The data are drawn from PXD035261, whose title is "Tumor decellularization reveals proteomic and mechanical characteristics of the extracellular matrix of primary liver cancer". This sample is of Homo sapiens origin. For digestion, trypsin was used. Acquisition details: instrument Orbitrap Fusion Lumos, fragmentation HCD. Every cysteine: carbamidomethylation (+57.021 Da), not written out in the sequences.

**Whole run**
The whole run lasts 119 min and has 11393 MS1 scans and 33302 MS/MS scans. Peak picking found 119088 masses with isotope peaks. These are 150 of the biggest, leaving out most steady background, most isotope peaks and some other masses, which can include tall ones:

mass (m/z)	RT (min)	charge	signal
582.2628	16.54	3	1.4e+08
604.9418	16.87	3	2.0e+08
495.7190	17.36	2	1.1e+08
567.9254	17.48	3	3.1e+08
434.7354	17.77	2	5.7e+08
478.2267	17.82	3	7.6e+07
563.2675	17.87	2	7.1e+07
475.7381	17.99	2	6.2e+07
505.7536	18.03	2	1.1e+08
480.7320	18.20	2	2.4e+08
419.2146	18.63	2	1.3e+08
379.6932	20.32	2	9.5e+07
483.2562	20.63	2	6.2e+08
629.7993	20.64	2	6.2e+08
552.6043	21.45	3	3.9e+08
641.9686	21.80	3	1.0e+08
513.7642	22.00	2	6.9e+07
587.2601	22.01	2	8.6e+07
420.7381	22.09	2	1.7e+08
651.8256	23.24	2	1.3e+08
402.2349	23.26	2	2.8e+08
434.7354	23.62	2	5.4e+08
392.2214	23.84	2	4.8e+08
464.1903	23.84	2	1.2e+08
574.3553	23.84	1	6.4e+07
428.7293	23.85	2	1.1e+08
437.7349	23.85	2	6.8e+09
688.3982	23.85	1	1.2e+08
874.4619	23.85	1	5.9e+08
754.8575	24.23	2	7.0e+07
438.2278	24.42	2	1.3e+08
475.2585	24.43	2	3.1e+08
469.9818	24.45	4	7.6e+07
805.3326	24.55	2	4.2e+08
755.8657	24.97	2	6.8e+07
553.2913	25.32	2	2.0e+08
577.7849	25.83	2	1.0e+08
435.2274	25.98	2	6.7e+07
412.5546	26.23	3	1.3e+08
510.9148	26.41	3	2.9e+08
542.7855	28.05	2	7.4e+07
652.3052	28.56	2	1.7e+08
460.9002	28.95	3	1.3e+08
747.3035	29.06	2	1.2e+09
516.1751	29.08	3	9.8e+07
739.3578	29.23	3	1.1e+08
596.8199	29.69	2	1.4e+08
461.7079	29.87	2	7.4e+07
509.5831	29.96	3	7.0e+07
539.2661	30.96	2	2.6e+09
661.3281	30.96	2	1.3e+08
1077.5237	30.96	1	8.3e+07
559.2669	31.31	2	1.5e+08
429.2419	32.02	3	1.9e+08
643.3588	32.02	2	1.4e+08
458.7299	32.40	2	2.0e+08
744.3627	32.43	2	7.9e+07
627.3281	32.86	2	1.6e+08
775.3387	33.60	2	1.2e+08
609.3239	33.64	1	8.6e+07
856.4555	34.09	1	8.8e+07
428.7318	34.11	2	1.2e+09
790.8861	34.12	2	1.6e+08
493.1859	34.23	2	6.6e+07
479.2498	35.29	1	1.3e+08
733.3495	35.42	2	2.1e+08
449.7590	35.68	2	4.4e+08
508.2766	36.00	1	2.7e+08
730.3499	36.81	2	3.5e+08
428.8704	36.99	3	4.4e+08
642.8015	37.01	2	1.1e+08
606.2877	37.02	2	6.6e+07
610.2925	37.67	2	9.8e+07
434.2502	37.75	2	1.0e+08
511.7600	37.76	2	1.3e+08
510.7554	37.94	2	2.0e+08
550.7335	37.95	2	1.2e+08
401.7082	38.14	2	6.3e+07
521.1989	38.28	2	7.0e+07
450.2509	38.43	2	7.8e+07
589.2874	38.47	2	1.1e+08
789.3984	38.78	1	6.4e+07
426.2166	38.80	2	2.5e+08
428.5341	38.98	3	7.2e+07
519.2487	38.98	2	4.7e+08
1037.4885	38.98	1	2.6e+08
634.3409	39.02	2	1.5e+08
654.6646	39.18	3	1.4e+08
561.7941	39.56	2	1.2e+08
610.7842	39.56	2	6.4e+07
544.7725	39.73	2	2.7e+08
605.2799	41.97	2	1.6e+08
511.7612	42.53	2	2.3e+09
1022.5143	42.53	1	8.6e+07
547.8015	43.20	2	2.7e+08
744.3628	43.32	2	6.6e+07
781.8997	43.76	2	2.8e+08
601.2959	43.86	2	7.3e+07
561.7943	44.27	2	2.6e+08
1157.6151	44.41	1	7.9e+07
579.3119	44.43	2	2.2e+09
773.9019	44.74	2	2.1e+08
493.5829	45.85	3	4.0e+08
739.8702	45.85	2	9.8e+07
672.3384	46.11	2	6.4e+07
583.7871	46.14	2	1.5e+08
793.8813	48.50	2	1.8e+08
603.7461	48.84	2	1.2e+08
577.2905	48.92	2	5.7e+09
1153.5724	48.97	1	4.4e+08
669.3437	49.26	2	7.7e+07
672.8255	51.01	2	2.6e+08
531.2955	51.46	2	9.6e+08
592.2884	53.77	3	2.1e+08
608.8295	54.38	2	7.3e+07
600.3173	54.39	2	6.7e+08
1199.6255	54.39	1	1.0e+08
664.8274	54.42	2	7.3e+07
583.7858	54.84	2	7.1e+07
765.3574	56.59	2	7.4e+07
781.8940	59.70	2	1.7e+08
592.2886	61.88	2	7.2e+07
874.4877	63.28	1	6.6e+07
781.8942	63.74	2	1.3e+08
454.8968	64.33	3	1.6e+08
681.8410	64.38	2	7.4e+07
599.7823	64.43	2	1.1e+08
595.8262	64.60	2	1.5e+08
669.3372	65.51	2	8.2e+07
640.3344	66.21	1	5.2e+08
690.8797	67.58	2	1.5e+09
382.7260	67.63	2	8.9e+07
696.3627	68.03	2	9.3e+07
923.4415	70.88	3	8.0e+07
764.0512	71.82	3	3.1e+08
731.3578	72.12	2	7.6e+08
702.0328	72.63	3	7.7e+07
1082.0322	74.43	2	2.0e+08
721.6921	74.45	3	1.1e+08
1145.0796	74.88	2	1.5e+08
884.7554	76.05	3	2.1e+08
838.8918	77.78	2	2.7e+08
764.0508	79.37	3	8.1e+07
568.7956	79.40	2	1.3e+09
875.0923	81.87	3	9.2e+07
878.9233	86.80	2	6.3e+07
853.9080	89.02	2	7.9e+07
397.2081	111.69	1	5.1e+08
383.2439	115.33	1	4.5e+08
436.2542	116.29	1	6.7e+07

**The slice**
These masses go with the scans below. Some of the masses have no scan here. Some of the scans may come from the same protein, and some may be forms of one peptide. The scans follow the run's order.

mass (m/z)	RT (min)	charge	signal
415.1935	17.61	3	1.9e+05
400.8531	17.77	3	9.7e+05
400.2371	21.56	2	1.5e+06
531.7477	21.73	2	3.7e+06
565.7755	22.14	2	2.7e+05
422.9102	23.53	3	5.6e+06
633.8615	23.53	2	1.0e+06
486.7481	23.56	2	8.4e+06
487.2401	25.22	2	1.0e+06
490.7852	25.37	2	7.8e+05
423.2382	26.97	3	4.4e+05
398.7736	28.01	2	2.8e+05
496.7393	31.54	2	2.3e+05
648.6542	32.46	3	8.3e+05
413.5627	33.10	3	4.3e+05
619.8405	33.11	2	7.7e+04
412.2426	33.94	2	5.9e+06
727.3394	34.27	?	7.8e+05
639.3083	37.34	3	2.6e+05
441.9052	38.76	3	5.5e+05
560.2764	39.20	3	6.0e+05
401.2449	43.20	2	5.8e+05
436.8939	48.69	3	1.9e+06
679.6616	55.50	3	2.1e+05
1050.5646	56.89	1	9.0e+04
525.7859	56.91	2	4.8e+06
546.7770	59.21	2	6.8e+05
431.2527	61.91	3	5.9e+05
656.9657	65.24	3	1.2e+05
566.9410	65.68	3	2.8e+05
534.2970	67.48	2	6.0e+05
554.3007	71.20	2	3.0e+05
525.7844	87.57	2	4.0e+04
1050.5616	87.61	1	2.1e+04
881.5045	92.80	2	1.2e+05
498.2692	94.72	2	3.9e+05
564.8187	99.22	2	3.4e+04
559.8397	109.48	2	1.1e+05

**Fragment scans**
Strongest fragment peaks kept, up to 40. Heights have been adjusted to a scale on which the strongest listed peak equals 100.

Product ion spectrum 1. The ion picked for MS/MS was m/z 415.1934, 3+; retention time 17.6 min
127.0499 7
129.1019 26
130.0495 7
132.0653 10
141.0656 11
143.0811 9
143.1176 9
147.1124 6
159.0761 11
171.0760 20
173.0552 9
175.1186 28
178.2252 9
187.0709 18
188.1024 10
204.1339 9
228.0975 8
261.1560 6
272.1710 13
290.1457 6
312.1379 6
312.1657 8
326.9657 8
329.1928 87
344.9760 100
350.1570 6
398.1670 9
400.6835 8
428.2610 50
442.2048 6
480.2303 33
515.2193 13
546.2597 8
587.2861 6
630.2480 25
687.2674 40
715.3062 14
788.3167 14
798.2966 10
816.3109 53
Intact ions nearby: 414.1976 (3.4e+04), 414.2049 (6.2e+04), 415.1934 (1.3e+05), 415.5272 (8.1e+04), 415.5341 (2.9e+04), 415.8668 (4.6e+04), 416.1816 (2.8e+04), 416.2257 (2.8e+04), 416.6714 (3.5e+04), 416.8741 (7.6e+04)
Ions assigned: y1 +R 175.1186; y2 +P 272.1710; y3 +G 329.1928; y4 +V 428.2610; b2 +GE 187.0709; b5 +RGD 515.2193; b6 +D 630.2480; b7 +G 687.2674; b8 +E 816.3109; y3-NH3 312.1657; b8-H2O 798.2966; a2 159.0761; a8 788.3167; int. GD 173.0552
Sequence: GERGDDGEVGPR
Posterior probability: 99%
Alternative assignments: nothing close
Source protein: Collagen alpha-1(V) chain (COL5A1, P20908)

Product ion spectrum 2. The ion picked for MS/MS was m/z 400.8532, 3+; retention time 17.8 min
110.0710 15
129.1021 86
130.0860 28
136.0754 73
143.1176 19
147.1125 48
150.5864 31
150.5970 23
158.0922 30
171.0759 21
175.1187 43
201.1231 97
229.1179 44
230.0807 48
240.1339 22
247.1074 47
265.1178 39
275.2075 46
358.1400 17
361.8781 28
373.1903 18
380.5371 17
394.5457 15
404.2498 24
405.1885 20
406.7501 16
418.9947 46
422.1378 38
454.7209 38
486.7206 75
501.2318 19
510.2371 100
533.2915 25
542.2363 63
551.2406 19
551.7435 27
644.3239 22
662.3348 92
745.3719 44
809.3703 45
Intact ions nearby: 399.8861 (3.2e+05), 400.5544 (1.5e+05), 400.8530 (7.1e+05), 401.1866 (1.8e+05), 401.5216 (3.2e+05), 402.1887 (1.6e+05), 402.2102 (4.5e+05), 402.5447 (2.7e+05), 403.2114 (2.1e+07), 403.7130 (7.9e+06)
Ions assigned: y1 +K 147.1125; y2 +K 275.2075; y3 +E 404.2498; y4 +E 533.2915; y5 +E 662.3348; y6 +M(ox) 809.3703; y6++ 405.1885; y7++ +Y 486.7206; y8++ +E 551.2406; b2 +VE 229.1179; y1-H2O 129.1021; y1-NH3 130.0860; y5-H2O 644.3239; y6-CH4SO 745.3719; y6-CH4SO++ 373.1903; y7-CH4SO++ 454.7209; y8-H2O++ 542.2363; a2 201.1231; Imm-Y 136.0754; y8++ isotope 551.7435
Sequence: VEYM(ox)EEEKK
Posterior probability: 99%
Alternative assignments: nothing close
Source protein: Phenylalanine-4-hydroxylase (PAH, P00439)

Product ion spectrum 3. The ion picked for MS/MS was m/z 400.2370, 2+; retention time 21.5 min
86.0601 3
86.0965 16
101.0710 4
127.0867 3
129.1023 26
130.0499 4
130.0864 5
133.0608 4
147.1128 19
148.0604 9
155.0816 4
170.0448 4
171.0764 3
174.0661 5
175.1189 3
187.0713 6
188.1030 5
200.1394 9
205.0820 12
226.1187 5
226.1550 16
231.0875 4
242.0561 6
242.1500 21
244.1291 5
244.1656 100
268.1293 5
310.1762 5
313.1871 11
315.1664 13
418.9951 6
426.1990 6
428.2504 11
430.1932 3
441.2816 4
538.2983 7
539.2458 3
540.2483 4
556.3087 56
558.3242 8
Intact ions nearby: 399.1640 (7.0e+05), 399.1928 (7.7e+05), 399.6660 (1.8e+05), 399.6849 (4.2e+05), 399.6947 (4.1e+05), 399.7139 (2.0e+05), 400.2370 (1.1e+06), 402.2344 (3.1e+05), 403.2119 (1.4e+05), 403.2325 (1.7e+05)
Ions assigned: y1 +K 147.1128; y2 +P 244.1656; y5 +AKD 558.3242; b3 +GAI 242.1500; b4 +A 313.1871; b5 +K 441.2816; b6 +D 556.3087; y1-H2O 129.1023; y1-NH3 130.0864; y2-H2O 226.1550; b6-H2O 538.2983; a2 101.0710; int. AK 200.1394; int. KD 244.1291; int. AKD 315.1664; int. IAKD 428.2504; Imm-L/I 86.0965
Sequence: GAIAKDPK
Posterior probability: 98%
Alternative assignments: nothing close
Source protein: Collagen alpha-2(VI) chain (COL6A2, P12110)

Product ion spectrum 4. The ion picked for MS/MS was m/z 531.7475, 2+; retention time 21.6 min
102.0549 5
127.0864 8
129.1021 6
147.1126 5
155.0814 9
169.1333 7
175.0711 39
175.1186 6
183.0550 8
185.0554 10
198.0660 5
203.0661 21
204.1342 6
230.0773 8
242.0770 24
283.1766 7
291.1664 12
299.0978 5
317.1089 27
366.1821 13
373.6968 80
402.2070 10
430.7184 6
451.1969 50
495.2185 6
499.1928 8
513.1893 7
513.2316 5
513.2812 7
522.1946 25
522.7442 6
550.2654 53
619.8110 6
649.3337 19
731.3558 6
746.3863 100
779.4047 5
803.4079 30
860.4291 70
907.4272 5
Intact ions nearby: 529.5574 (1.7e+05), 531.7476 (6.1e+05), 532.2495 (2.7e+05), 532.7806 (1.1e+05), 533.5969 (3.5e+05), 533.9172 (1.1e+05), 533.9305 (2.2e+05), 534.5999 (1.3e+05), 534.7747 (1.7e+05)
Ions assigned: y1 +K 147.1126; y4 +DKC 550.2654; y5 +V 649.3337; y6 +P 746.3863; y6++ 373.6968; y7 +N 860.4291; y7++ 430.7184; b2 +DS 203.0661; b3 +N 317.1089; b5 +PV 513.2316; y1-H2O 129.1021; b2-H2O 185.0554; b3-H2O 299.0978; b5-H2O 495.2185; a2 175.0711; parent-H2O++ 522.7442
Sequence: DSNPVDKCK
Posterior probability: 98%
Alternative assignments: nothing close
Source protein: Dedicator of cytokinesis protein 7 (DOCK7, Q96N67)

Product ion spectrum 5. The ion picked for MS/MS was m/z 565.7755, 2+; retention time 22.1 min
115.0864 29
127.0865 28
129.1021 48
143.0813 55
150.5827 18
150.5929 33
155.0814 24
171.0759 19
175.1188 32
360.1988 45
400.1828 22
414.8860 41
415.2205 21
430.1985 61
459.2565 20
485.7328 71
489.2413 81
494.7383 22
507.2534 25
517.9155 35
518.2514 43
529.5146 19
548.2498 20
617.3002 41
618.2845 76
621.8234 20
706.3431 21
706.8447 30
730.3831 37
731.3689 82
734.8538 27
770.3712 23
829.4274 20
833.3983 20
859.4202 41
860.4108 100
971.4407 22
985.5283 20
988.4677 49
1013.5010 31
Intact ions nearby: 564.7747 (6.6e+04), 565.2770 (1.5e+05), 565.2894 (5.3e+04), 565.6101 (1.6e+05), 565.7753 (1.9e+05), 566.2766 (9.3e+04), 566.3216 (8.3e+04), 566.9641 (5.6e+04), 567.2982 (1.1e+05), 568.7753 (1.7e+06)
Ions assigned: y1 +R 175.1188; y3 +GQ 360.1988; y4 +E 489.2413; y5 +Q(deam) 618.2845; y6 +L 731.3689; y7 +E 860.4108; y8 +Q 988.4677; y8++ 494.7383; b2 +AA 143.0813; b4 +QE 400.1828; y8-NH3 971.4407; y8-H2O++ 485.7328; a2 115.0864
Sequence: AAQELQ(deam)EGQR
Posterior probability: 95%
Alternative assignments: nothing close
Source protein: Cystathionine beta-synthase (CBS, P35520)

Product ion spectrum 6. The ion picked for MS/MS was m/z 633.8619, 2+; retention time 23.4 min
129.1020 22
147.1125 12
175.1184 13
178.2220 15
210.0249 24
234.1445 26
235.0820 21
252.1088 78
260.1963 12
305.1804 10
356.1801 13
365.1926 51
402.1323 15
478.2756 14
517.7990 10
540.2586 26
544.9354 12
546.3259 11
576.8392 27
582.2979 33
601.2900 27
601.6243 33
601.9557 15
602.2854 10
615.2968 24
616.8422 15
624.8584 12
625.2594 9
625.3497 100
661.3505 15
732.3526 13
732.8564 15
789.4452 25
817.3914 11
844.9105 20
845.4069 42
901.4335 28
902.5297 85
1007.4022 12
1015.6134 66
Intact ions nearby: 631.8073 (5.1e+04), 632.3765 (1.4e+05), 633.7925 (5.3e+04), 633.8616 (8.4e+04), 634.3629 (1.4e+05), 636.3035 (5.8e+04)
Ions assigned: y1 +K 147.1125; y2 +S 234.1445; y3 +A 305.1804; y5 +QL 546.3259; y6 +D 661.3505; y7 +K 789.4452; y8 +I 902.5297; y9 +I 1015.6134; y10++ +H 576.8392; b2 +NH 252.1088; b3 +I 365.1926; b4 +I 478.2756; y1-H2O 129.1020; b2-NH3 235.0820; parent-H2O++ 624.8584; parent-NH3++ 625.3497
Sequence: NHIIKDQLASK
Posterior probability: 99%
Alternative assignments: nothing close
Source protein: Transforming growth factor-beta-induced protein ig-h3 (TGFBI, Q15582)

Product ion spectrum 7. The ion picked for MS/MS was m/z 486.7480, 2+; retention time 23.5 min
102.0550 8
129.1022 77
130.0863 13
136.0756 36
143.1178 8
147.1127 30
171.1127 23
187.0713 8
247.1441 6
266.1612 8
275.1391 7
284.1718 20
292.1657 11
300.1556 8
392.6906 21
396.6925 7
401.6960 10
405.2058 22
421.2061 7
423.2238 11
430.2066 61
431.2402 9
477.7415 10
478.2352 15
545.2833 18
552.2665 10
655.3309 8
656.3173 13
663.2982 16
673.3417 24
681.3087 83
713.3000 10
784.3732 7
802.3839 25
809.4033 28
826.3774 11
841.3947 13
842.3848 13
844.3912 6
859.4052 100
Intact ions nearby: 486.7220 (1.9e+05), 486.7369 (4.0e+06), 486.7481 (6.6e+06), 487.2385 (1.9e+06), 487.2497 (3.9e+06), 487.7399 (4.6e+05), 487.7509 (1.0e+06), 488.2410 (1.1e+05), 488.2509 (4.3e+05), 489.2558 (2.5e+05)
Ions assigned: y1 +K 147.1127; y2 +H 284.1718; y3 +F 431.2402; y4 +N 545.2833; y5 +Q 673.3417; y6 +E 802.3839; y6++ 401.6960; y7 +G 859.4052; y7++ 430.2066; b2 +LG 171.1127; b3 +E 300.1556; b7 826.3774; y1-H2O 129.1022; y1-NH3 130.0863; y2-H2O 266.1612; y5-NH3 656.3173; y6-H2O 784.3732; y6-H2O++ 392.6906; y7-H2O 841.3947; y7-NH3 842.3848; a2 143.1178; parent-H2O++ 477.7415; parent-NH3++ 478.2352; int. GE 187.0713; Imm-E 102.0550
Sequence: LGEQNFHK
Posterior probability: 99%
Alternative assignments: nothing close
Source protein: Collagen alpha-2(VI) chain (COL6A2, P12110)
Probably mixed in: YKEEFEK (2+), giving b2 292.1657; b3 421.2061; y3 423.2238; y4 552.2665; y5 681.3087; y6 809.4033

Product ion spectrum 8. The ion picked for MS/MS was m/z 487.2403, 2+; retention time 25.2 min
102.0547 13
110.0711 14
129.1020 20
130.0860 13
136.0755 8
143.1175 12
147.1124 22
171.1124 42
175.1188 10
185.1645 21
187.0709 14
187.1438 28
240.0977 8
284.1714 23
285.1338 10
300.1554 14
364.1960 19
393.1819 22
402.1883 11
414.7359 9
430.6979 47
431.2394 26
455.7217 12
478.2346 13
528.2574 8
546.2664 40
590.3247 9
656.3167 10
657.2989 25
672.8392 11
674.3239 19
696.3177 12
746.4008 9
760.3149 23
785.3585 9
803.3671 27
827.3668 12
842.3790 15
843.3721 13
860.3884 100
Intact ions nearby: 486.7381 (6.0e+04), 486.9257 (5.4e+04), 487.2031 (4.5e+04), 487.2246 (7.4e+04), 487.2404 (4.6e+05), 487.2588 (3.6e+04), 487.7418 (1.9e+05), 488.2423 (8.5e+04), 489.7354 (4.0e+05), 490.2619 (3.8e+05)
Compared with scan 7, the neutral mass is about 0.98 Da heavier. Recurring here: that scan's b2, b3, y1, y2 and y3. Shifted by that mass, divided by the ion's charge: scan 7's b7 to 827.3668, y4 to 546.2664, y5 to 674.3239, y6 to 803.3671, y6++ to 402.1883.
Ions assigned: y1 +K 147.1124; y2 +H 284.1714; y3 +F 431.2394; y4 +N(deam) 546.2664; y5 +Q 674.3239; y6 +E 803.3671; y6++ 402.1883; y7 +G 860.3884; y7++ 430.6979; b2 +LG 171.1124; b3 +E 300.1554; b7 827.3668; y1-H2O 129.1020; y1-NH3 130.0860; y4-H2O 528.2574; y5-NH3 657.2989; y6-H2O 785.3585; y6-H2O++ 393.1819; y7-H2O 842.3790; a2 143.1175; parent-H2O++ 478.2346; int. GE 187.0709; int. FH 285.1338; Imm-E 102.0547; Imm-H 110.0711
Sequence: LGEQN(deam)FHK
Posterior probability: 95%
Alternative assignments: LGEQ(deam)NFHK (5%)
Source protein: Collagen alpha-2(VI) chain (COL6A2, P12110)

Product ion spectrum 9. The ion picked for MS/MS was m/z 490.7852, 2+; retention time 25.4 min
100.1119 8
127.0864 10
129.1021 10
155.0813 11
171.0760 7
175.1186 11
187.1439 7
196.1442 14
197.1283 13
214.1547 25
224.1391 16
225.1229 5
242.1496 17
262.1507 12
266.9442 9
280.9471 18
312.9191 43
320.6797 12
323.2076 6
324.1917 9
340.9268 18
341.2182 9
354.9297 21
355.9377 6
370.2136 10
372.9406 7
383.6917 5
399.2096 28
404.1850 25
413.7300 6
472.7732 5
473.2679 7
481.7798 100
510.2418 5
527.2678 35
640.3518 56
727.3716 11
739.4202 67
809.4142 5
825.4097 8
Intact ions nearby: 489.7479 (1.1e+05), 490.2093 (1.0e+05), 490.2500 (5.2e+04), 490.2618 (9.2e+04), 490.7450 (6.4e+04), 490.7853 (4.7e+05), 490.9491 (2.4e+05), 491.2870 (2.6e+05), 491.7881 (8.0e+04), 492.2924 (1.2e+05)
Ions assigned: y1 +R 175.1186; y2 +S 262.1507; y3 +H 399.2096; y4 +Q 527.2678; y5 +L 640.3518; y5++ 320.6797; y6 +V 739.4202; y6++ 370.2136; b2 +QL 242.1496; b3 +V 341.2182; y4-NH3 510.2418; b2-H2O 224.1391; b2-NH3 225.1229; b3-H2O 323.2076; b3-NH3 324.1917; a2 214.1547; parent-H2O++ 481.7798
Sequence: QLVLQHSR
Posterior probability: 99%
Alternative assignments: nothing close
Source protein: Transforming growth factor-beta-induced protein ig-h3 (TGFBI, Q15582)

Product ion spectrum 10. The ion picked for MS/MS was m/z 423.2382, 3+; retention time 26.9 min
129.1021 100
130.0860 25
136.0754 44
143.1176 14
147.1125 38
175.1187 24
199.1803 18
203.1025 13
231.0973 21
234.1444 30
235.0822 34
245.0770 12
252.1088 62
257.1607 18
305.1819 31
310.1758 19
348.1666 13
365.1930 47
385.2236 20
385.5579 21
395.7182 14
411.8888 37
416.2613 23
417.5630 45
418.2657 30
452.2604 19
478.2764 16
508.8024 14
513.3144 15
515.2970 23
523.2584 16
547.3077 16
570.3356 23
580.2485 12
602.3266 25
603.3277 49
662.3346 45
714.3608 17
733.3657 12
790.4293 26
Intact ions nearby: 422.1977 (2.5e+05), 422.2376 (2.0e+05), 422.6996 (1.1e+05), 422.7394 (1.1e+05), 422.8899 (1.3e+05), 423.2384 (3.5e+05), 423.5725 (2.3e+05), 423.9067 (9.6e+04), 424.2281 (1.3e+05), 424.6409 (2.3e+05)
Compared with scan 6, the neutral mass is about 0.98 Da heavier. Shared peaks include that scan's b2, b3, b4, y1, y2 and y3. Moved by the same mass: scan 6's y5 to 547.3077, y6 to 662.3346, y7 to 790.4293.
Ions assigned: y1 +K 147.1125; y2 +S 234.1444; y3 +A 305.1819; y4 +L 418.2657; y5 +Q(deam) 547.3077; y6 +D 662.3346; y7 +K 790.4293; y7++ 395.7182; y8++ +I 452.2604; y9++ +I 508.8024; y10+++ +H 385.2236; b2 +NH 252.1088; b3 +I 365.1930; b4 +I 478.2764; y1-H2O 129.1021; y1-NH3 130.0860; b2-NH3 235.0822; b3-NH3 348.1666; parent-NH3+++ 417.5630; int. DQ(deam) 245.0770; y10+++ isotope 385.5579
Sequence: NHIIKDQ(deam)LASK
Posterior probability: 99%
Alternative assignments: nothing close
Source protein: Transforming growth factor-beta-induced protein ig-h3 (TGFBI, Q15582)

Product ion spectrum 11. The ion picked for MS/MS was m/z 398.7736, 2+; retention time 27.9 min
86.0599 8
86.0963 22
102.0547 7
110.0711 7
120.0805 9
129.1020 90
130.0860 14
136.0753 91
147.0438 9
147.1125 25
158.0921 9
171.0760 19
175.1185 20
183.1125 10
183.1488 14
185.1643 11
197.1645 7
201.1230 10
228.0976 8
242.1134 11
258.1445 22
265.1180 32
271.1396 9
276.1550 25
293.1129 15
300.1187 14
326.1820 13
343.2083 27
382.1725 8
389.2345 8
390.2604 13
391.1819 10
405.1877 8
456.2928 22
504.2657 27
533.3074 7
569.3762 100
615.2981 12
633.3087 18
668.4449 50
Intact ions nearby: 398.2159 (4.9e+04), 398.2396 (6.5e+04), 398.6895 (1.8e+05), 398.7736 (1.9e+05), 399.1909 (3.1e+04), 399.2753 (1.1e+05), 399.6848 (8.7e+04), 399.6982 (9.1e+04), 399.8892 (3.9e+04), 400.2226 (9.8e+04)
Ions assigned: y1 +R 175.1185; y3 +PA 343.2083; y4 +I 456.2928; y5 +I 569.3762; y6 +V 668.4449; y1-NH3 158.0921; y3-NH3 326.1820; parent-NH3++ 390.2604; Imm-L/I 86.0963
Sequence: KVIIPAR
Posterior probability: 99%
Alternative assignments: nothing close
Source protein: Carboxypeptidase Z (CPZ, Q66K79)

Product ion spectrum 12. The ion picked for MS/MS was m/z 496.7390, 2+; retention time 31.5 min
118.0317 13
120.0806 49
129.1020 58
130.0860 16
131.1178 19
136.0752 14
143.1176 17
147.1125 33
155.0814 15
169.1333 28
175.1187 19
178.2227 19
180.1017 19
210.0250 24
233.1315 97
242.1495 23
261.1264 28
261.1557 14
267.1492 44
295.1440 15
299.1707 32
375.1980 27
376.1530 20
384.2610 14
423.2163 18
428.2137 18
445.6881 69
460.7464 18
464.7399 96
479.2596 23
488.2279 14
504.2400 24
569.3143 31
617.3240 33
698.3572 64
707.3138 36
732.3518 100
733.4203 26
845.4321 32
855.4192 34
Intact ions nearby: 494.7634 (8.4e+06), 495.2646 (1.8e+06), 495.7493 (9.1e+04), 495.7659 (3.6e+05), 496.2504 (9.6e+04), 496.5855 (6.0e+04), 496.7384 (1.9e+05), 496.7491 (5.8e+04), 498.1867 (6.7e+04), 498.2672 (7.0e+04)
Ions assigned: y1 +K 147.1125; y2 +N 261.1557; y3 +N 375.1980; y4 +Q(deam) 504.2400; y5 +L 617.3240; y6 +D 732.3518; y7 +L 845.4321; y7++ 423.2163; b2 +M(ox)L 261.1264; b3 +D 376.1530; y1-H2O 129.1020; y1-NH3 130.0860; a2 233.1315; parent-CH4SO++ 464.7399; parent-NH3++ 488.2279
Sequence: M(ox)LDLQ(deam)NNK
Posterior probability: 95%
Alternative assignments: nothing close
Source protein: Asporin (ASPN, Q9BXN1)

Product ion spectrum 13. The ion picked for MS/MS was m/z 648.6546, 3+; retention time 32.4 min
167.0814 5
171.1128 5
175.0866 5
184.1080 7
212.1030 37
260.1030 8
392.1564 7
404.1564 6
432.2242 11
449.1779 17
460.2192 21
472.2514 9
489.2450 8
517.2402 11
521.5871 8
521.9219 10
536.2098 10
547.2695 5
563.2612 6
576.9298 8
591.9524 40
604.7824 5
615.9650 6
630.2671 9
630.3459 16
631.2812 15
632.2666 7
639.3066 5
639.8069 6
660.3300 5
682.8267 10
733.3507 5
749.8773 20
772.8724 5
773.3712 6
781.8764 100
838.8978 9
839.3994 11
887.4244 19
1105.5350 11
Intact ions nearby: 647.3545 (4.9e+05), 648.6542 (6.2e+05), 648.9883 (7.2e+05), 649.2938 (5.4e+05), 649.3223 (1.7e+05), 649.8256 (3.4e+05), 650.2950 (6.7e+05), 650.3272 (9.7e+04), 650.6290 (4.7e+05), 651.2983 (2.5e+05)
Ions assigned: y5 660.3300; y9++ 547.2695; y10++ +D 604.7824; y12++ +GV 682.8267; y13++ +T 733.3507; y14++ +P 781.8764; y15++ +N 838.8978; y16++ +P 887.4244; y16+++ 591.9524; b2 +VA 171.1128; y14-CH4SO++ 749.8773; y14-H2O++ 772.8724; y14-H2O++ isotope 773.3712; y15++ isotope 839.3994
Sequence: VAPNPTGVDSAM(ox)KEEVQR
Posterior probability: 90%
Alternative assignments: nothing close
Source protein: Epidermal growth factor-like protein 7 (EGFL7, Q9UHF1)

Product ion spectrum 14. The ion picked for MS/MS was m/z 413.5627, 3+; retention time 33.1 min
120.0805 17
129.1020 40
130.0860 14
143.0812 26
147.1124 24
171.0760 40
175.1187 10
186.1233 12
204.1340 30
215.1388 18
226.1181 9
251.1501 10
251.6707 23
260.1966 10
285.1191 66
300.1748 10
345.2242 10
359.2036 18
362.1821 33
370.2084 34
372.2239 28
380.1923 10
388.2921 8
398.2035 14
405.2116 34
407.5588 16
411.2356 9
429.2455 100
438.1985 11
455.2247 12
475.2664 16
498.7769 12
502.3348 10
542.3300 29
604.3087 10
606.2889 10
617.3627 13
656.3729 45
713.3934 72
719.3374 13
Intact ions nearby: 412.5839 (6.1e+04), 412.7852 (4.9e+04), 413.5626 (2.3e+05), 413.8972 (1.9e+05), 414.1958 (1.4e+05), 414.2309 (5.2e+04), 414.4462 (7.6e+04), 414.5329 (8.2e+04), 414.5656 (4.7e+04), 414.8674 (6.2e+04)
Ions assigned: y1 +K 147.1124; y2 +L 260.1966; y3 +K 388.2921; y4 +N 502.3348; y4++ 251.6707; y5 +N(deam) 617.3627; y8++ +HLE 498.7769; b3 +EIH 380.1923; y1-H2O 129.1020; y1-NH3 130.0860; b3-H2O 362.1821; b4-H2O 475.2664; b5-H2O 604.3087; b6-H2O 719.3374; a2 215.1388; parent-H2O+++ 407.5588
Sequence: EIHLEN(deam)NKLK
Posterior probability: 98%
Alternative assignments: nothing close
Source protein: Asporin (ASPN, Q9BXN1)

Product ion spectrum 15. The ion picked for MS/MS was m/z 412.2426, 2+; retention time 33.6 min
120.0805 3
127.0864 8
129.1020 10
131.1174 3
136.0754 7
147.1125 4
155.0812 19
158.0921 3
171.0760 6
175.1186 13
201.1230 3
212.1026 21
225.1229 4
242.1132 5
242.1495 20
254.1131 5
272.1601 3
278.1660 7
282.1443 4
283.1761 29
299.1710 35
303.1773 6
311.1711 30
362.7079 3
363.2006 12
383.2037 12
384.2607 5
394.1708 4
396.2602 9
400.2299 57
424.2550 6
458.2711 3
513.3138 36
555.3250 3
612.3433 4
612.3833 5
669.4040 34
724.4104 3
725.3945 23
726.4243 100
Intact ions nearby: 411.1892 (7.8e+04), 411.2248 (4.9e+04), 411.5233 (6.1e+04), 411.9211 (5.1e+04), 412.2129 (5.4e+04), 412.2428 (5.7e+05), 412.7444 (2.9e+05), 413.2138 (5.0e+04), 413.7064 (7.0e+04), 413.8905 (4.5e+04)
Ions assigned: y1 +R 175.1186; y3 +GA 303.1773; y4 +P 400.2299; y5 +L 513.3138; y6 +V 612.3833; y7 +G 669.4040; y8 +G 726.4243; b2 +PG 155.0812; b3 +G 212.1026; b4 +V 311.1711; b5 +L 424.2550; y1-NH3 158.0921; y4-NH3 383.2037; a2 127.0864; a4 283.1761; a5 396.2602
Sequence: PGGVLPGAR
Posterior probability: 99%
Alternative assignments: nothing close
Source protein: Elastin (ELN, P15502)

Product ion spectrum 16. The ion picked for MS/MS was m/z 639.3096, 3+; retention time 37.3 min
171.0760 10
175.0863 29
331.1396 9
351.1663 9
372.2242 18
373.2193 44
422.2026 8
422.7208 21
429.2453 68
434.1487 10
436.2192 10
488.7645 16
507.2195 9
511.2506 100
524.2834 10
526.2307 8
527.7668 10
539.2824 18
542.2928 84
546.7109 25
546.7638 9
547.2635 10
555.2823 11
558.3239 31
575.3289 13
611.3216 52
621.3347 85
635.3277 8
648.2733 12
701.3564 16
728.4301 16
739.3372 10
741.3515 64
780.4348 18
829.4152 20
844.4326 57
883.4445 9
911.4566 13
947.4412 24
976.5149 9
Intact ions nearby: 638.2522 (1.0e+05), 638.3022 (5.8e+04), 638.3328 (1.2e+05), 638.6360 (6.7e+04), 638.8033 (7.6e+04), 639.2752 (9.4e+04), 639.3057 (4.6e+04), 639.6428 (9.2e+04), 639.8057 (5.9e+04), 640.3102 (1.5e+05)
Ions assigned: y6 558.3239; y8 +GL 728.4301; b7 648.2733
Sequence: GHP(ox)GP(ox)P(ox)GP(ox)P(ox)GEQGLP(ox)GLAGK
Posterior probability: 35%
Alternative assignments: something else (65%)
Source protein: Collagen alpha-1(V) chain (COL5A1, P20908), if the peptide is right

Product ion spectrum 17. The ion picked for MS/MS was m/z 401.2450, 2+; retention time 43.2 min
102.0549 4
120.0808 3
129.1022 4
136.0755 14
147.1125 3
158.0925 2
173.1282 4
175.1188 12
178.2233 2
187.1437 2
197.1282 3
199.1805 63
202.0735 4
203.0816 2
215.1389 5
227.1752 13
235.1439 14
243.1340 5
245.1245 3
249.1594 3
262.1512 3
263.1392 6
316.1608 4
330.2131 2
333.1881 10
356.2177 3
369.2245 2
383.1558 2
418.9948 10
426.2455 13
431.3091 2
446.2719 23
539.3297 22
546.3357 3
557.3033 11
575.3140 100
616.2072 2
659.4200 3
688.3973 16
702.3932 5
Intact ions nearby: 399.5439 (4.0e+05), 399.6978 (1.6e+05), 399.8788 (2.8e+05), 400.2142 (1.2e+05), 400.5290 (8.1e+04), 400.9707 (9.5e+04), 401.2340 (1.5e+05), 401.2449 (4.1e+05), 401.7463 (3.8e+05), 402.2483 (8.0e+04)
Ions assigned: y1 +R 175.1188; y2 +S 262.1512; y3 +A 333.1881; y4 +I 446.2719; y5 +E 575.3140; y6 +I 688.3973; b2 +LI 227.1752; b3 +E 356.2177; y1-NH3 158.0925; y2-NH3 245.1245; y3-NH3 316.1608; y5-H2O 557.3033; a2 199.1805; int. IE-CO 215.1389; int. IE 243.1340; Imm-E 102.0549
Sequence: LIEIASR
Posterior probability: 80%
Alternative assignments: LLELASR (20%)
Source protein: Laminin subunit gamma-1 (LAMC1, P11047) (or a close relative)

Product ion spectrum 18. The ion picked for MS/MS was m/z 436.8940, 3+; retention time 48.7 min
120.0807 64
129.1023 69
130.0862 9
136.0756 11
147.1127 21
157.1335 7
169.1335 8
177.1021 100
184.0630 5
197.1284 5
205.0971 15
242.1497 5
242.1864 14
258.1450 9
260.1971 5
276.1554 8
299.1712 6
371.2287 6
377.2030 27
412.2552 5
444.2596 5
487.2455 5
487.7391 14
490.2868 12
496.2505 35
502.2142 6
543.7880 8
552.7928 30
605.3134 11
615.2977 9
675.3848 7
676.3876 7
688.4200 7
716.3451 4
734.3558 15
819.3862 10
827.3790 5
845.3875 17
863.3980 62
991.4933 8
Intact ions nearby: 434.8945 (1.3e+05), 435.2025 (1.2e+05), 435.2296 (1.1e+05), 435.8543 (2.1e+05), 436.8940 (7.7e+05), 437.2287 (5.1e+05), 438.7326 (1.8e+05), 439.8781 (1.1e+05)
Ions assigned: y1 +K 147.1127; y2 +E 276.1554; y3 +T 377.2030; y4 +L 490.2868; y5 +D 605.3134; y6 +E 734.3558; y7 +E 863.3980; y8 +K 991.4933; y8++ 496.2505; y9++ +L 552.7928; b2 +GF 205.0971; b7 819.3862; y1-H2O 129.1023; y1-NH3 130.0862; y2-H2O 258.1450; y6-H2O 716.3451; y7-H2O 845.3875; y8-H2O++ 487.2455; y8-NH3++ 487.7391; y9-H2O++ 543.7880; a2 177.1021; int. LK 242.1864; int. LKE 371.2287; int. KEED 502.2142; Imm-F 120.0807
Sequence: GFLKEEDLTEK
Posterior probability: 99%
Alternative assignments: nothing close
Source protein: Cystathionine beta-synthase (CBS, P35520)

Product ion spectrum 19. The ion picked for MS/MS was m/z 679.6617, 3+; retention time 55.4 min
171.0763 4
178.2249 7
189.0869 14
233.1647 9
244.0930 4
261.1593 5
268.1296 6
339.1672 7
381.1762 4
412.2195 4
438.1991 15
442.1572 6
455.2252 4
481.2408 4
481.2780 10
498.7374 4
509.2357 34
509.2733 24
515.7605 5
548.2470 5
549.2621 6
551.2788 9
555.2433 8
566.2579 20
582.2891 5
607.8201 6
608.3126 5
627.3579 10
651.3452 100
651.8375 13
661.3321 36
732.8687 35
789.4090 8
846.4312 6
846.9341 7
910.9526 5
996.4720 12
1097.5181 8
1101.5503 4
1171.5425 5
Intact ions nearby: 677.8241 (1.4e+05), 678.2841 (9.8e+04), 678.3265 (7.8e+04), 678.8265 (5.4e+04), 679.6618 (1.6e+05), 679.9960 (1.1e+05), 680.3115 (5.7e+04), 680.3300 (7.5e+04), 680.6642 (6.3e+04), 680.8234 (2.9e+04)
Ions assigned: y5 627.3579; y8++ +CDK 515.7605; y9 +A 1101.5503; y9++ 551.2788; y10++ +I 607.8201; y12++ +YS 732.8687; y13++ +L 789.4090; y14++ +N 846.4312; y15++ +E 910.9526; b4-H2O 442.1572; b5-H2O 555.2433; a2 189.0869; int. EN 244.0930; y14++ isotope 846.9341
Sequence: ESENLYSIACDKPQQVR
Posterior probability: 99%
Alternative assignments: nothing close
Source protein: Collagen alpha-2(VI) chain (COL6A2, P12110)

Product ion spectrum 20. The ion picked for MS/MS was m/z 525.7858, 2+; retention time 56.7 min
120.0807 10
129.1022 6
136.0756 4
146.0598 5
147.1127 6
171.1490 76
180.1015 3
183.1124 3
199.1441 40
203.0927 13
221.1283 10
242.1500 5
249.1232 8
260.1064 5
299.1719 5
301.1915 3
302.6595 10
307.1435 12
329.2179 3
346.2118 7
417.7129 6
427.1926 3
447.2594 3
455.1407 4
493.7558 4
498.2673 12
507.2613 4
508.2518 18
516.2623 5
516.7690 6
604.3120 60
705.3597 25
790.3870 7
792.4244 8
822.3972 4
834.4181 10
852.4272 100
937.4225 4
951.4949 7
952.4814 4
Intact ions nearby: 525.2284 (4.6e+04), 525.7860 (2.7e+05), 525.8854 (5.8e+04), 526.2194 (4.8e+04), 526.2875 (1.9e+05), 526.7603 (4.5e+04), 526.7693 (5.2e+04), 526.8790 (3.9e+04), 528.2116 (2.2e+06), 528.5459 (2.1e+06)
Ions assigned: y1 +K 147.1127; y2 +C 307.1435; y4 +SI 507.2613; y5 +P 604.3120; y5++ 302.6595; y6 +T 705.3597; y7 +F 852.4272; y8 +V 951.4949; b2 +VV 199.1441; b3 +F 346.2118; b4 +T 447.2594; y1-H2O 129.1022; y7-H2O 834.4181; y7-H2O++ 417.7129; a2 171.1490; int. FT-CO 221.1283; int. FT 249.1232; Imm-F 120.0807
Sequence: VVFTPSICK
Posterior probability: 99%
Alternative assignments: nothing close
Source protein: Latent-transforming growth factor beta-binding protein 1 (LTBP1, Q14766)

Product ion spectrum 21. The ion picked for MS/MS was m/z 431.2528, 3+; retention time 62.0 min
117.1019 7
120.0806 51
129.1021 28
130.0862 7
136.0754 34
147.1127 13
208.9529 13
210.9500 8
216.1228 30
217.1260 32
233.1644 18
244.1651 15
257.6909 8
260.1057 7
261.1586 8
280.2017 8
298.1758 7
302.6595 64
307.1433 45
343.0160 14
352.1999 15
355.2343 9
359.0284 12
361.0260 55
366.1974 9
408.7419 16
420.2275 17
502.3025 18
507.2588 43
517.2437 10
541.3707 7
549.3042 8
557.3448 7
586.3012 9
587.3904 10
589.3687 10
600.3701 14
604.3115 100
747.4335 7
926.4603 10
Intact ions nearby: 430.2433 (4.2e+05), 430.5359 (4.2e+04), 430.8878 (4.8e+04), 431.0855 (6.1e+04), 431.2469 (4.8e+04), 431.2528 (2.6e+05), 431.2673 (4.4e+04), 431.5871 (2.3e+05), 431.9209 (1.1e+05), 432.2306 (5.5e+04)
Against scan 20, this peptide measures about 241.18 Da heavier. Shared peaks include that scan's y1, y2, y4, y5 and y5++. Shifted by that mass: scan 20's b3 to 587.3904 (b5 here).
Ions assigned: y1 +K 147.1127; y2 +C 307.1433; y3 +I 420.2275; y4 +S 507.2588; y5 +P 604.3115; y5++ 302.6595; b5 587.3904; y1-H2O 129.1021; y1-NH3 130.0862; y5-H2O 586.3012; int. PSI 298.1758; Imm-F 120.0806
Sequence: IKVVFTPSICK
Posterior probability: 99%
Alternative assignments: nothing close
Source protein: Latent-transforming growth factor beta-binding protein 1 (LTBP1, Q14766)

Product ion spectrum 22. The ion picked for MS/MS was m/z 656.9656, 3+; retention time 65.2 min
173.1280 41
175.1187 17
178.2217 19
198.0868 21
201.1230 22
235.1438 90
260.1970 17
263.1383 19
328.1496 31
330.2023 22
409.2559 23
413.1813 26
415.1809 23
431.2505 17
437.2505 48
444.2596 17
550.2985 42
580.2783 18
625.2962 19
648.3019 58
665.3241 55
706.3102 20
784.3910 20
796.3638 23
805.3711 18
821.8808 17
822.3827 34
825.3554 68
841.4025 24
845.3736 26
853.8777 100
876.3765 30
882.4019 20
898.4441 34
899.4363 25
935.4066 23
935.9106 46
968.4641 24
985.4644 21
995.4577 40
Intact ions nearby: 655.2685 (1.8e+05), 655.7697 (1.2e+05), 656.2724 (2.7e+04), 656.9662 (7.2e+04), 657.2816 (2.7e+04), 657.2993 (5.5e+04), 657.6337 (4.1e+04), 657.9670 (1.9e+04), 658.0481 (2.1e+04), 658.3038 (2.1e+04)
Ions assigned: y1 +R 175.1187; y4 +FVE 550.2985; y5 +N(deam) 665.3241; y6 +C 825.3554; y6++ 413.1813; y8 +GL 995.4577; y13++ 796.3638; y14++ +D 853.8777; y15++ +Y 935.4066; b2 +VY 263.1383; y5-NH3 648.3019; y14-CH4SO++ 821.8808; a2 235.1438; y14-CH4SO++ isotope 822.3827; y15++ isotope 935.9106
Sequence: VYDGKM(ox)YTGLCN(deam)FVER
Posterior probability: 99%
Alternative assignments: nothing close
Source protein: Metalloproteinase inhibitor 3 (TIMP3, P35625)

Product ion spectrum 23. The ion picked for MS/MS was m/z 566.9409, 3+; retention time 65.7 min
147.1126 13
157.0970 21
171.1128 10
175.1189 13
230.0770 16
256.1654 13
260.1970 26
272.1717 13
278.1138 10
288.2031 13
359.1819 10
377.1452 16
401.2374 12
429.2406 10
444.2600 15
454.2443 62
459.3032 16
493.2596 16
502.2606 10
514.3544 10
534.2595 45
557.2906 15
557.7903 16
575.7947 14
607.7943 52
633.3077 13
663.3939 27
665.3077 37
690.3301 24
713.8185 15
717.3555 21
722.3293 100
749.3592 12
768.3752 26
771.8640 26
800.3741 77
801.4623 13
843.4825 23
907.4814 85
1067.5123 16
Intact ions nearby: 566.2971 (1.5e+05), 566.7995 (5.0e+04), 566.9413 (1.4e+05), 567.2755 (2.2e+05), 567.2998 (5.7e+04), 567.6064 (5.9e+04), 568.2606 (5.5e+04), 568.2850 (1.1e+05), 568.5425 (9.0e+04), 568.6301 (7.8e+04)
Ions assigned: y1 +R 175.1189; y4 +GVK 459.3032; y6 +GF 663.3939; y8 +PM(ox) 907.4814; y8++ 454.2443; y9 +C 1067.5123; y9++ 534.2595; y10++ +F 607.7943; y11++ +D 665.3077; y12++ +N 722.3293; y13++ +V 771.8640; y14++ +G 800.3741; b2 +VG 157.0970; b3 +V 256.1654; y8-CH4SO 843.4825; y9-CH4SO++ 502.2606; y10-CH4SO++ 575.7947; y11-CH4SO++ 633.3077; y12-CH4SO++ 690.3301; y12-NH3++ 713.8185; y14-CH4SO++ 768.3752; int. ND 230.0770; int. NDF 377.1452
Sequence: VGVNDFCPM(ox)GFGVKR
Posterior probability: 99%
Alternative assignments: nothing close
Source protein: Biglycan (BGN, P21810)

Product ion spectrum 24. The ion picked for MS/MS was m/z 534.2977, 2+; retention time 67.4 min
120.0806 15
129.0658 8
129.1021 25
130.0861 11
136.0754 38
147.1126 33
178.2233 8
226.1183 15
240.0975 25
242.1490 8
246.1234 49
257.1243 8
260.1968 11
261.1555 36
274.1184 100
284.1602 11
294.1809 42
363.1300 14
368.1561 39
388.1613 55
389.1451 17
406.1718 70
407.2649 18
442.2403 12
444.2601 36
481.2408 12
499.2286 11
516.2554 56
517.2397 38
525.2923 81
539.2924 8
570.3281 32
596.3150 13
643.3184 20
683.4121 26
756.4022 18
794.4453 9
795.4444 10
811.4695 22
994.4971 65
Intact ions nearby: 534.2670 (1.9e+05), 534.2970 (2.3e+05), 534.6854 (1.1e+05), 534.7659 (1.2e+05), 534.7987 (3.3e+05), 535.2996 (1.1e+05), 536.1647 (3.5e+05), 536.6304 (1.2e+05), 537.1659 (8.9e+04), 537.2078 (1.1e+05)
Ions assigned: y1 +K 147.1126; y2 +F 294.1809; y3 +I 407.2649; y4 +Y 570.3281; y5 +L 683.4121; y6 +Q 811.4695; b2 +QQ 257.1243; y1-H2O 129.1021; y1-NH3 130.0861; y6-NH3 794.4453; b2-NH3 240.0975; b3-NH3 368.1561; b4-NH3 481.2408; b5-H2O 643.3184; b6-H2O 756.4022; parent-H2O++ 525.2923; Imm-F 120.0806; Imm-Y 136.0754
Sequence: QQQLYIFK
Posterior probability: 99%
Alternative assignments: nothing close
Source protein: Matrix metalloproteinase-28 (MMP28, Q9H239)

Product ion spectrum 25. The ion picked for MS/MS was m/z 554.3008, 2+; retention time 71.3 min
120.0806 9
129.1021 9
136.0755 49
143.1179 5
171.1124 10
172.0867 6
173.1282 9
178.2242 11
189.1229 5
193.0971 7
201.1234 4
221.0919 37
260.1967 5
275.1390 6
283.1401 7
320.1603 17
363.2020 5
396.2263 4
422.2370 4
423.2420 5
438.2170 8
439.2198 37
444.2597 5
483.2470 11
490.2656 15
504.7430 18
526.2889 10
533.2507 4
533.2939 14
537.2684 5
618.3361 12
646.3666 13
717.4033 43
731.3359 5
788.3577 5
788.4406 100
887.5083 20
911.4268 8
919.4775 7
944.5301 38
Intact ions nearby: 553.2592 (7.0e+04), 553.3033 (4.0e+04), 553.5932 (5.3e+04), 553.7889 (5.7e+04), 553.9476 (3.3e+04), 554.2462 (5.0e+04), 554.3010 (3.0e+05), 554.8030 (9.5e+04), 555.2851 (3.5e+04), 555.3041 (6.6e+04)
Ions assigned: y2 +GL 189.1229; y5 +PGF 490.2656; y6 +R 646.3666; y7 +A 717.4033; y8 +A 788.4406; y9 +V 887.5083; y9++ 444.2597; y10 +G 944.5301; b2 +YG 221.0919; b3 +V 320.1603; b6 +AAR 618.3361; b9 +PGF 919.4775; y2-H2O 171.1124; a2 193.0971; Imm-F 120.0806; Imm-Y 136.0755
Sequence: YGVAARPGFGL
Posterior probability: 99%
Alternative assignments: nothing close
Source protein: a variant or close relative of Elastin (ELN, P15502)

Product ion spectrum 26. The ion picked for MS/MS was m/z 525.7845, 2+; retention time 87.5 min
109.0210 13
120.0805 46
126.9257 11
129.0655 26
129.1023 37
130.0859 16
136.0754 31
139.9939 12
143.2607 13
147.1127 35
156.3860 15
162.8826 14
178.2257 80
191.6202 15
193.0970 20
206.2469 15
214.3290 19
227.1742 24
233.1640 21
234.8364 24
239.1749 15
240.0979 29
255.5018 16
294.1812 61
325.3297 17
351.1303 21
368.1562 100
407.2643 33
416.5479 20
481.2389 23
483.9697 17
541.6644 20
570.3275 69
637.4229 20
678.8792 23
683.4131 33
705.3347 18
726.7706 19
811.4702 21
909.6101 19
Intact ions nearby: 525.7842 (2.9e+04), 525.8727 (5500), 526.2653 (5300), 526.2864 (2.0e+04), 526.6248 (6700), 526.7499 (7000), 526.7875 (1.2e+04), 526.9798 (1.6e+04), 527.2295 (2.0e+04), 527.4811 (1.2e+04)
Against scan 24, this peptide measures about 17.03 Da lighter. Recurring here: scan 24's y1, y2, y3, y4, y5 and y6. Shifted by that mass: that scan's b2 to 240.0979.
Ions assigned: y1 +K 147.1127; y2 +F 294.1812; y3 +I 407.2643; y4 +Y 570.3275; y5 +L 683.4131; y6 +Q 811.4702; b2 +(pyro)-QQ 240.0979; b3 +Q 368.1562; b4 +L 481.2389; y1-H2O 129.1023; y1-NH3 130.0859; b3-NH3 351.1303; Imm-F 120.0805; Imm-Y 136.0754
Sequence: (pyro)-QQQLYIFK
Posterior probability: 99%
Alternative assignments: nothing close
Source protein: Matrix metalloproteinase-28 (MMP28, Q9H239)

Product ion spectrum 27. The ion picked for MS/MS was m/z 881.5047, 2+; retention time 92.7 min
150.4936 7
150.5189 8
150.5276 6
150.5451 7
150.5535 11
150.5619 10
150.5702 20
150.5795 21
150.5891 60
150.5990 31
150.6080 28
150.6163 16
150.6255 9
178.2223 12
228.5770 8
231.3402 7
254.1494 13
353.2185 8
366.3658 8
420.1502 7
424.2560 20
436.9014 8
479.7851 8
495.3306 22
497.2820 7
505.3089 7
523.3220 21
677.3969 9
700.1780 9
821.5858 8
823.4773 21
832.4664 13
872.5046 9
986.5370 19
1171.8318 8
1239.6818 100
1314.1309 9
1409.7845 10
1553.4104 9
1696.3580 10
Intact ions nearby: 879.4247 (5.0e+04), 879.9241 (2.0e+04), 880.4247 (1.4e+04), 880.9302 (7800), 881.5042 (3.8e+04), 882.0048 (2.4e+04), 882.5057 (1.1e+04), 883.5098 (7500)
Ions assigned: y9 823.4773; y10 +Y 986.5370; y13 +PGV 1239.6818; y15 +GL 1409.7845; b3 +VPG 254.1494; b4 +V 353.2185; b6 +GL 523.3220; b8 +PG 677.3969; b6-H2O 505.3089; a6 495.3306; parent-H2O++ 872.5046; int. PGVGL 424.2560
Sequence: VPGVGLPGVYPGGVLPGAR
Posterior probability: 90%
Alternative assignments: nothing close
Source protein: Elastin (ELN, P15502)

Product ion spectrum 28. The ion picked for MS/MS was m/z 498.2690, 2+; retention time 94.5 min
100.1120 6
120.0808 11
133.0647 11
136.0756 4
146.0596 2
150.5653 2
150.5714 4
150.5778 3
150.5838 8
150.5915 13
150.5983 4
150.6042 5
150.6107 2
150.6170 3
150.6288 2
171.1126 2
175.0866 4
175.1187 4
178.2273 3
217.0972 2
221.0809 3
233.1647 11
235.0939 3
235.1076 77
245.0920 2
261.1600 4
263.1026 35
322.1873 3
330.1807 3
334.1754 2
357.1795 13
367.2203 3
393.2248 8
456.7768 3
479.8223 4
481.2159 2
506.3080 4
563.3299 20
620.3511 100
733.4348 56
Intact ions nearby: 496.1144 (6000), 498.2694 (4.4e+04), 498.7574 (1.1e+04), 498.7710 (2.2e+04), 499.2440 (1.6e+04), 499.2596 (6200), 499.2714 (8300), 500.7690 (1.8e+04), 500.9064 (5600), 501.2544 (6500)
Ions assigned: y1 +R 175.1187; y2 +F 322.1873; y3 +A 393.2248; y4 +L 506.3080; y5 +G 563.3299; y6 +G 620.3511; y7 +L 733.4348; y7++ 367.2203; b2 +DF 263.1026; b2-H2O 245.0920; a2 235.1076; int. LG 171.1126; int. FL-CO 233.1647; int. FL 261.1600; Imm-F 120.0808
Sequence: DFLGGLAFR
Posterior probability: 99%
Alternative assignments: nothing close
Source protein: Phenylalanine-4-hydroxylase (PAH, P00439)

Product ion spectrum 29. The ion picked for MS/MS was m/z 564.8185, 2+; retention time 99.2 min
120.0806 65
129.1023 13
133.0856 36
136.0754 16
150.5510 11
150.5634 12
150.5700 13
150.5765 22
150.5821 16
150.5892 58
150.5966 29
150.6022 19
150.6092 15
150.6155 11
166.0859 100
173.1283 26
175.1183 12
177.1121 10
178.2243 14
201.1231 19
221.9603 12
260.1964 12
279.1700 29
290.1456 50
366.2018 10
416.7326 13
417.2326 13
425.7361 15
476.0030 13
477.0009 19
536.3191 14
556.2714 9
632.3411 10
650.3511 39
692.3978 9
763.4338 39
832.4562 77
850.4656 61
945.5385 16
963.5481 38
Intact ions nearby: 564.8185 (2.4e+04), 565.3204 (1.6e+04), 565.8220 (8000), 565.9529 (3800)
Ions assigned: y1 +F 166.0859; y2 +L 279.1700; y3 +S 366.2018; b6 650.3511; b7 +I 763.4338; b8 +S 850.4656; b8++ 425.7361; b9 +L 963.5481; b6-H2O 632.3411; b8-H2O 832.4562; b8-H2O++ 416.7326; b9-H2O 945.5385; int. SL-CO 173.1283; int. SL 201.1231; Imm-F 120.0806; Imm-Y 136.0754; b8-H2O++ isotope 417.2326
Sequence: KSLYSAISLF
Posterior probability: 80%
Alternative assignments: something else (20%)
Source protein: Asporin (ASPN, Q9BXN1), if the peptide is right

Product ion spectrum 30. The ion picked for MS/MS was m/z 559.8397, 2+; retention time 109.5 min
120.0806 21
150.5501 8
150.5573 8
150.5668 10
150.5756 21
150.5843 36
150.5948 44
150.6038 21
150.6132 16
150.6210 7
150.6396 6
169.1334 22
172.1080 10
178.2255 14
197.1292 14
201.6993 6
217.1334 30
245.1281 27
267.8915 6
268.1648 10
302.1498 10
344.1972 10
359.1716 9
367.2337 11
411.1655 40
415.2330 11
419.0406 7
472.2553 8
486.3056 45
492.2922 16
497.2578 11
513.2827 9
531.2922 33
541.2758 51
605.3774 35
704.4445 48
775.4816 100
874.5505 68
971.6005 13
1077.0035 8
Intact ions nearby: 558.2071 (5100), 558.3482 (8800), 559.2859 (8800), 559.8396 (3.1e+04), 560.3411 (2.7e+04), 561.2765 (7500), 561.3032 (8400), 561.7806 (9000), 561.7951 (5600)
Ions assigned: y4 492.2922; y5 +L 605.3774; y6 +V 704.4445; y7 +A 775.4816; y8 +V 874.5505; y9 +P 971.6005; y9++ 486.3056; b2 +FP 245.1281; b3 +V 344.1972; b4 +A 415.2330; a2 217.1334; int. PV-CO 169.1334; int. PV 197.1292; int. PVA 268.1648; int. PVAV 367.2337; Imm-F 120.0806
Sequence: FPVAVLAVFR
Posterior probability: 99%
Alternative assignments: nothing close
Source protein: Netrin-3 (NTN3, O00634)

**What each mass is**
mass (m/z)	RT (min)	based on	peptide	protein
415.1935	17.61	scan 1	GERGDDGEVGPR	COL5A1
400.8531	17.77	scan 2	VEYM(ox)EEEKK	PAH
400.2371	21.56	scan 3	GAIAKDPK	COL6A2
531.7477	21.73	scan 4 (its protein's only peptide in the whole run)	DSNPVDKCK	DOCK7 (rests on one peptide)
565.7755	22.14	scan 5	AAQELQ(deam)EGQR	CBS
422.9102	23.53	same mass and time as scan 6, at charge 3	NHIIKDQLASK	TGFBI
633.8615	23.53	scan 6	NHIIKDQLASK	TGFBI
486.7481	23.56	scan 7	LGEQNFHK	COL6A2
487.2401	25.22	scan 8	LGEQN(deam)FHK (site uncertain)	COL6A2
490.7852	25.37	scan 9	QLVLQHSR	TGFBI
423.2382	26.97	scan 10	NHIIKDQ(deam)LASK	TGFBI
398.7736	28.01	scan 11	KVIIPAR	CPZ
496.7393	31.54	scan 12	M(ox)LDLQ(deam)NNK	ASPN
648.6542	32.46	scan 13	VAPNPTGVDSAM(ox)KEEVQR	EGFL7
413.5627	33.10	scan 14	EIHLEN(deam)NKLK	ASPN
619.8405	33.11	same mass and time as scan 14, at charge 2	EIHLEN(deam)NKLK	ASPN
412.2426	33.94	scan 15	PGGVLPGAR	ELN
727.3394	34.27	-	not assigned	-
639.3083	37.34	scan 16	GHP(ox)GP(ox)P(ox)GP(ox)P(ox)GEQGLP(ox)GLAGK (only a guess)	COL5A1, if the peptide is right
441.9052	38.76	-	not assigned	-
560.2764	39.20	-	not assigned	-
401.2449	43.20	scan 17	LIEIASR (I or L uncertain)	LAMC1 (or a close relative)
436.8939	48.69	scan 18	GFLKEEDLTEK	CBS
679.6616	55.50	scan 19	ESENLYSIACDKPQQVR	COL6A2
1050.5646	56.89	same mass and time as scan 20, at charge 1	VVFTPSICK	LTBP1
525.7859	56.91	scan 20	VVFTPSICK	LTBP1
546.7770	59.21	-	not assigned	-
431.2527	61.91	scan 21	IKVVFTPSICK	LTBP1
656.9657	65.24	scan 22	VYDGKM(ox)YTGLCN(deam)FVER	TIMP3
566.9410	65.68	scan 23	VGVNDFCPM(ox)GFGVKR	BGN
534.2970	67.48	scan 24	QQQLYIFK	MMP28
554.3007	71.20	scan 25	YGVAARPGFGL	a variant or close relative of ELN
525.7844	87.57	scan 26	(pyro)-QQQLYIFK	MMP28
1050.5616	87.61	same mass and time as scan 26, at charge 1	(pyro)-QQQLYIFK	MMP28
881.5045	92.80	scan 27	VPGVGLPGVYPGGVLPGAR	ELN
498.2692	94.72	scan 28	DFLGGLAFR	PAH
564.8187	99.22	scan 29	KSLYSAISLF (uncertain)	ASPN, if the peptide is right
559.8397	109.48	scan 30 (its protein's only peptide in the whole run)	FPVAVLAVFR	NTN3 (rests on one peptide)

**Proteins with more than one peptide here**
- Scans 2 and 28: 2 peptides of Phenylalanine-4-hydroxylase (PAH, P00439). These scans cover residues 177-185 and 253-261 of its 452 residues.
- Scans 3, 7, 8 and 19: 3 peptides of Collagen alpha-2(VI) chain (COL6A2, P12110). These scans cover residues 646-653, 768-784 and 844-851 of its 1019 residues.
- Scans 5 and 18: 2 peptides of Cystathionine beta-synthase (CBS, P35520). These scans cover residues 360-369 and 395-405 of its 551 residues.
- Scans 6, 9 and 10: 2 peptides of Transforming growth factor-beta-induced protein ig-h3 (TGFBI, Q15582). These scans cover residues 31-38 and 437-447 of its 683 residues.
- Scans 12 and 14: 2 peptides of Asporin (ASPN, Q9BXN1). These scans cover residues 106-113 and 293-302 of its 380 residues. Scan 29 may belong here too.
- Scans 15, 25 and 27: 3 peptides of Elastin (ELN, P15502) or of its close relatives.
- Scans 20 and 21: 2 peptides of Latent-transforming growth factor beta-binding protein 1 (LTBP1, Q14766). These scans cover residues 352-362 of its 1721 residues.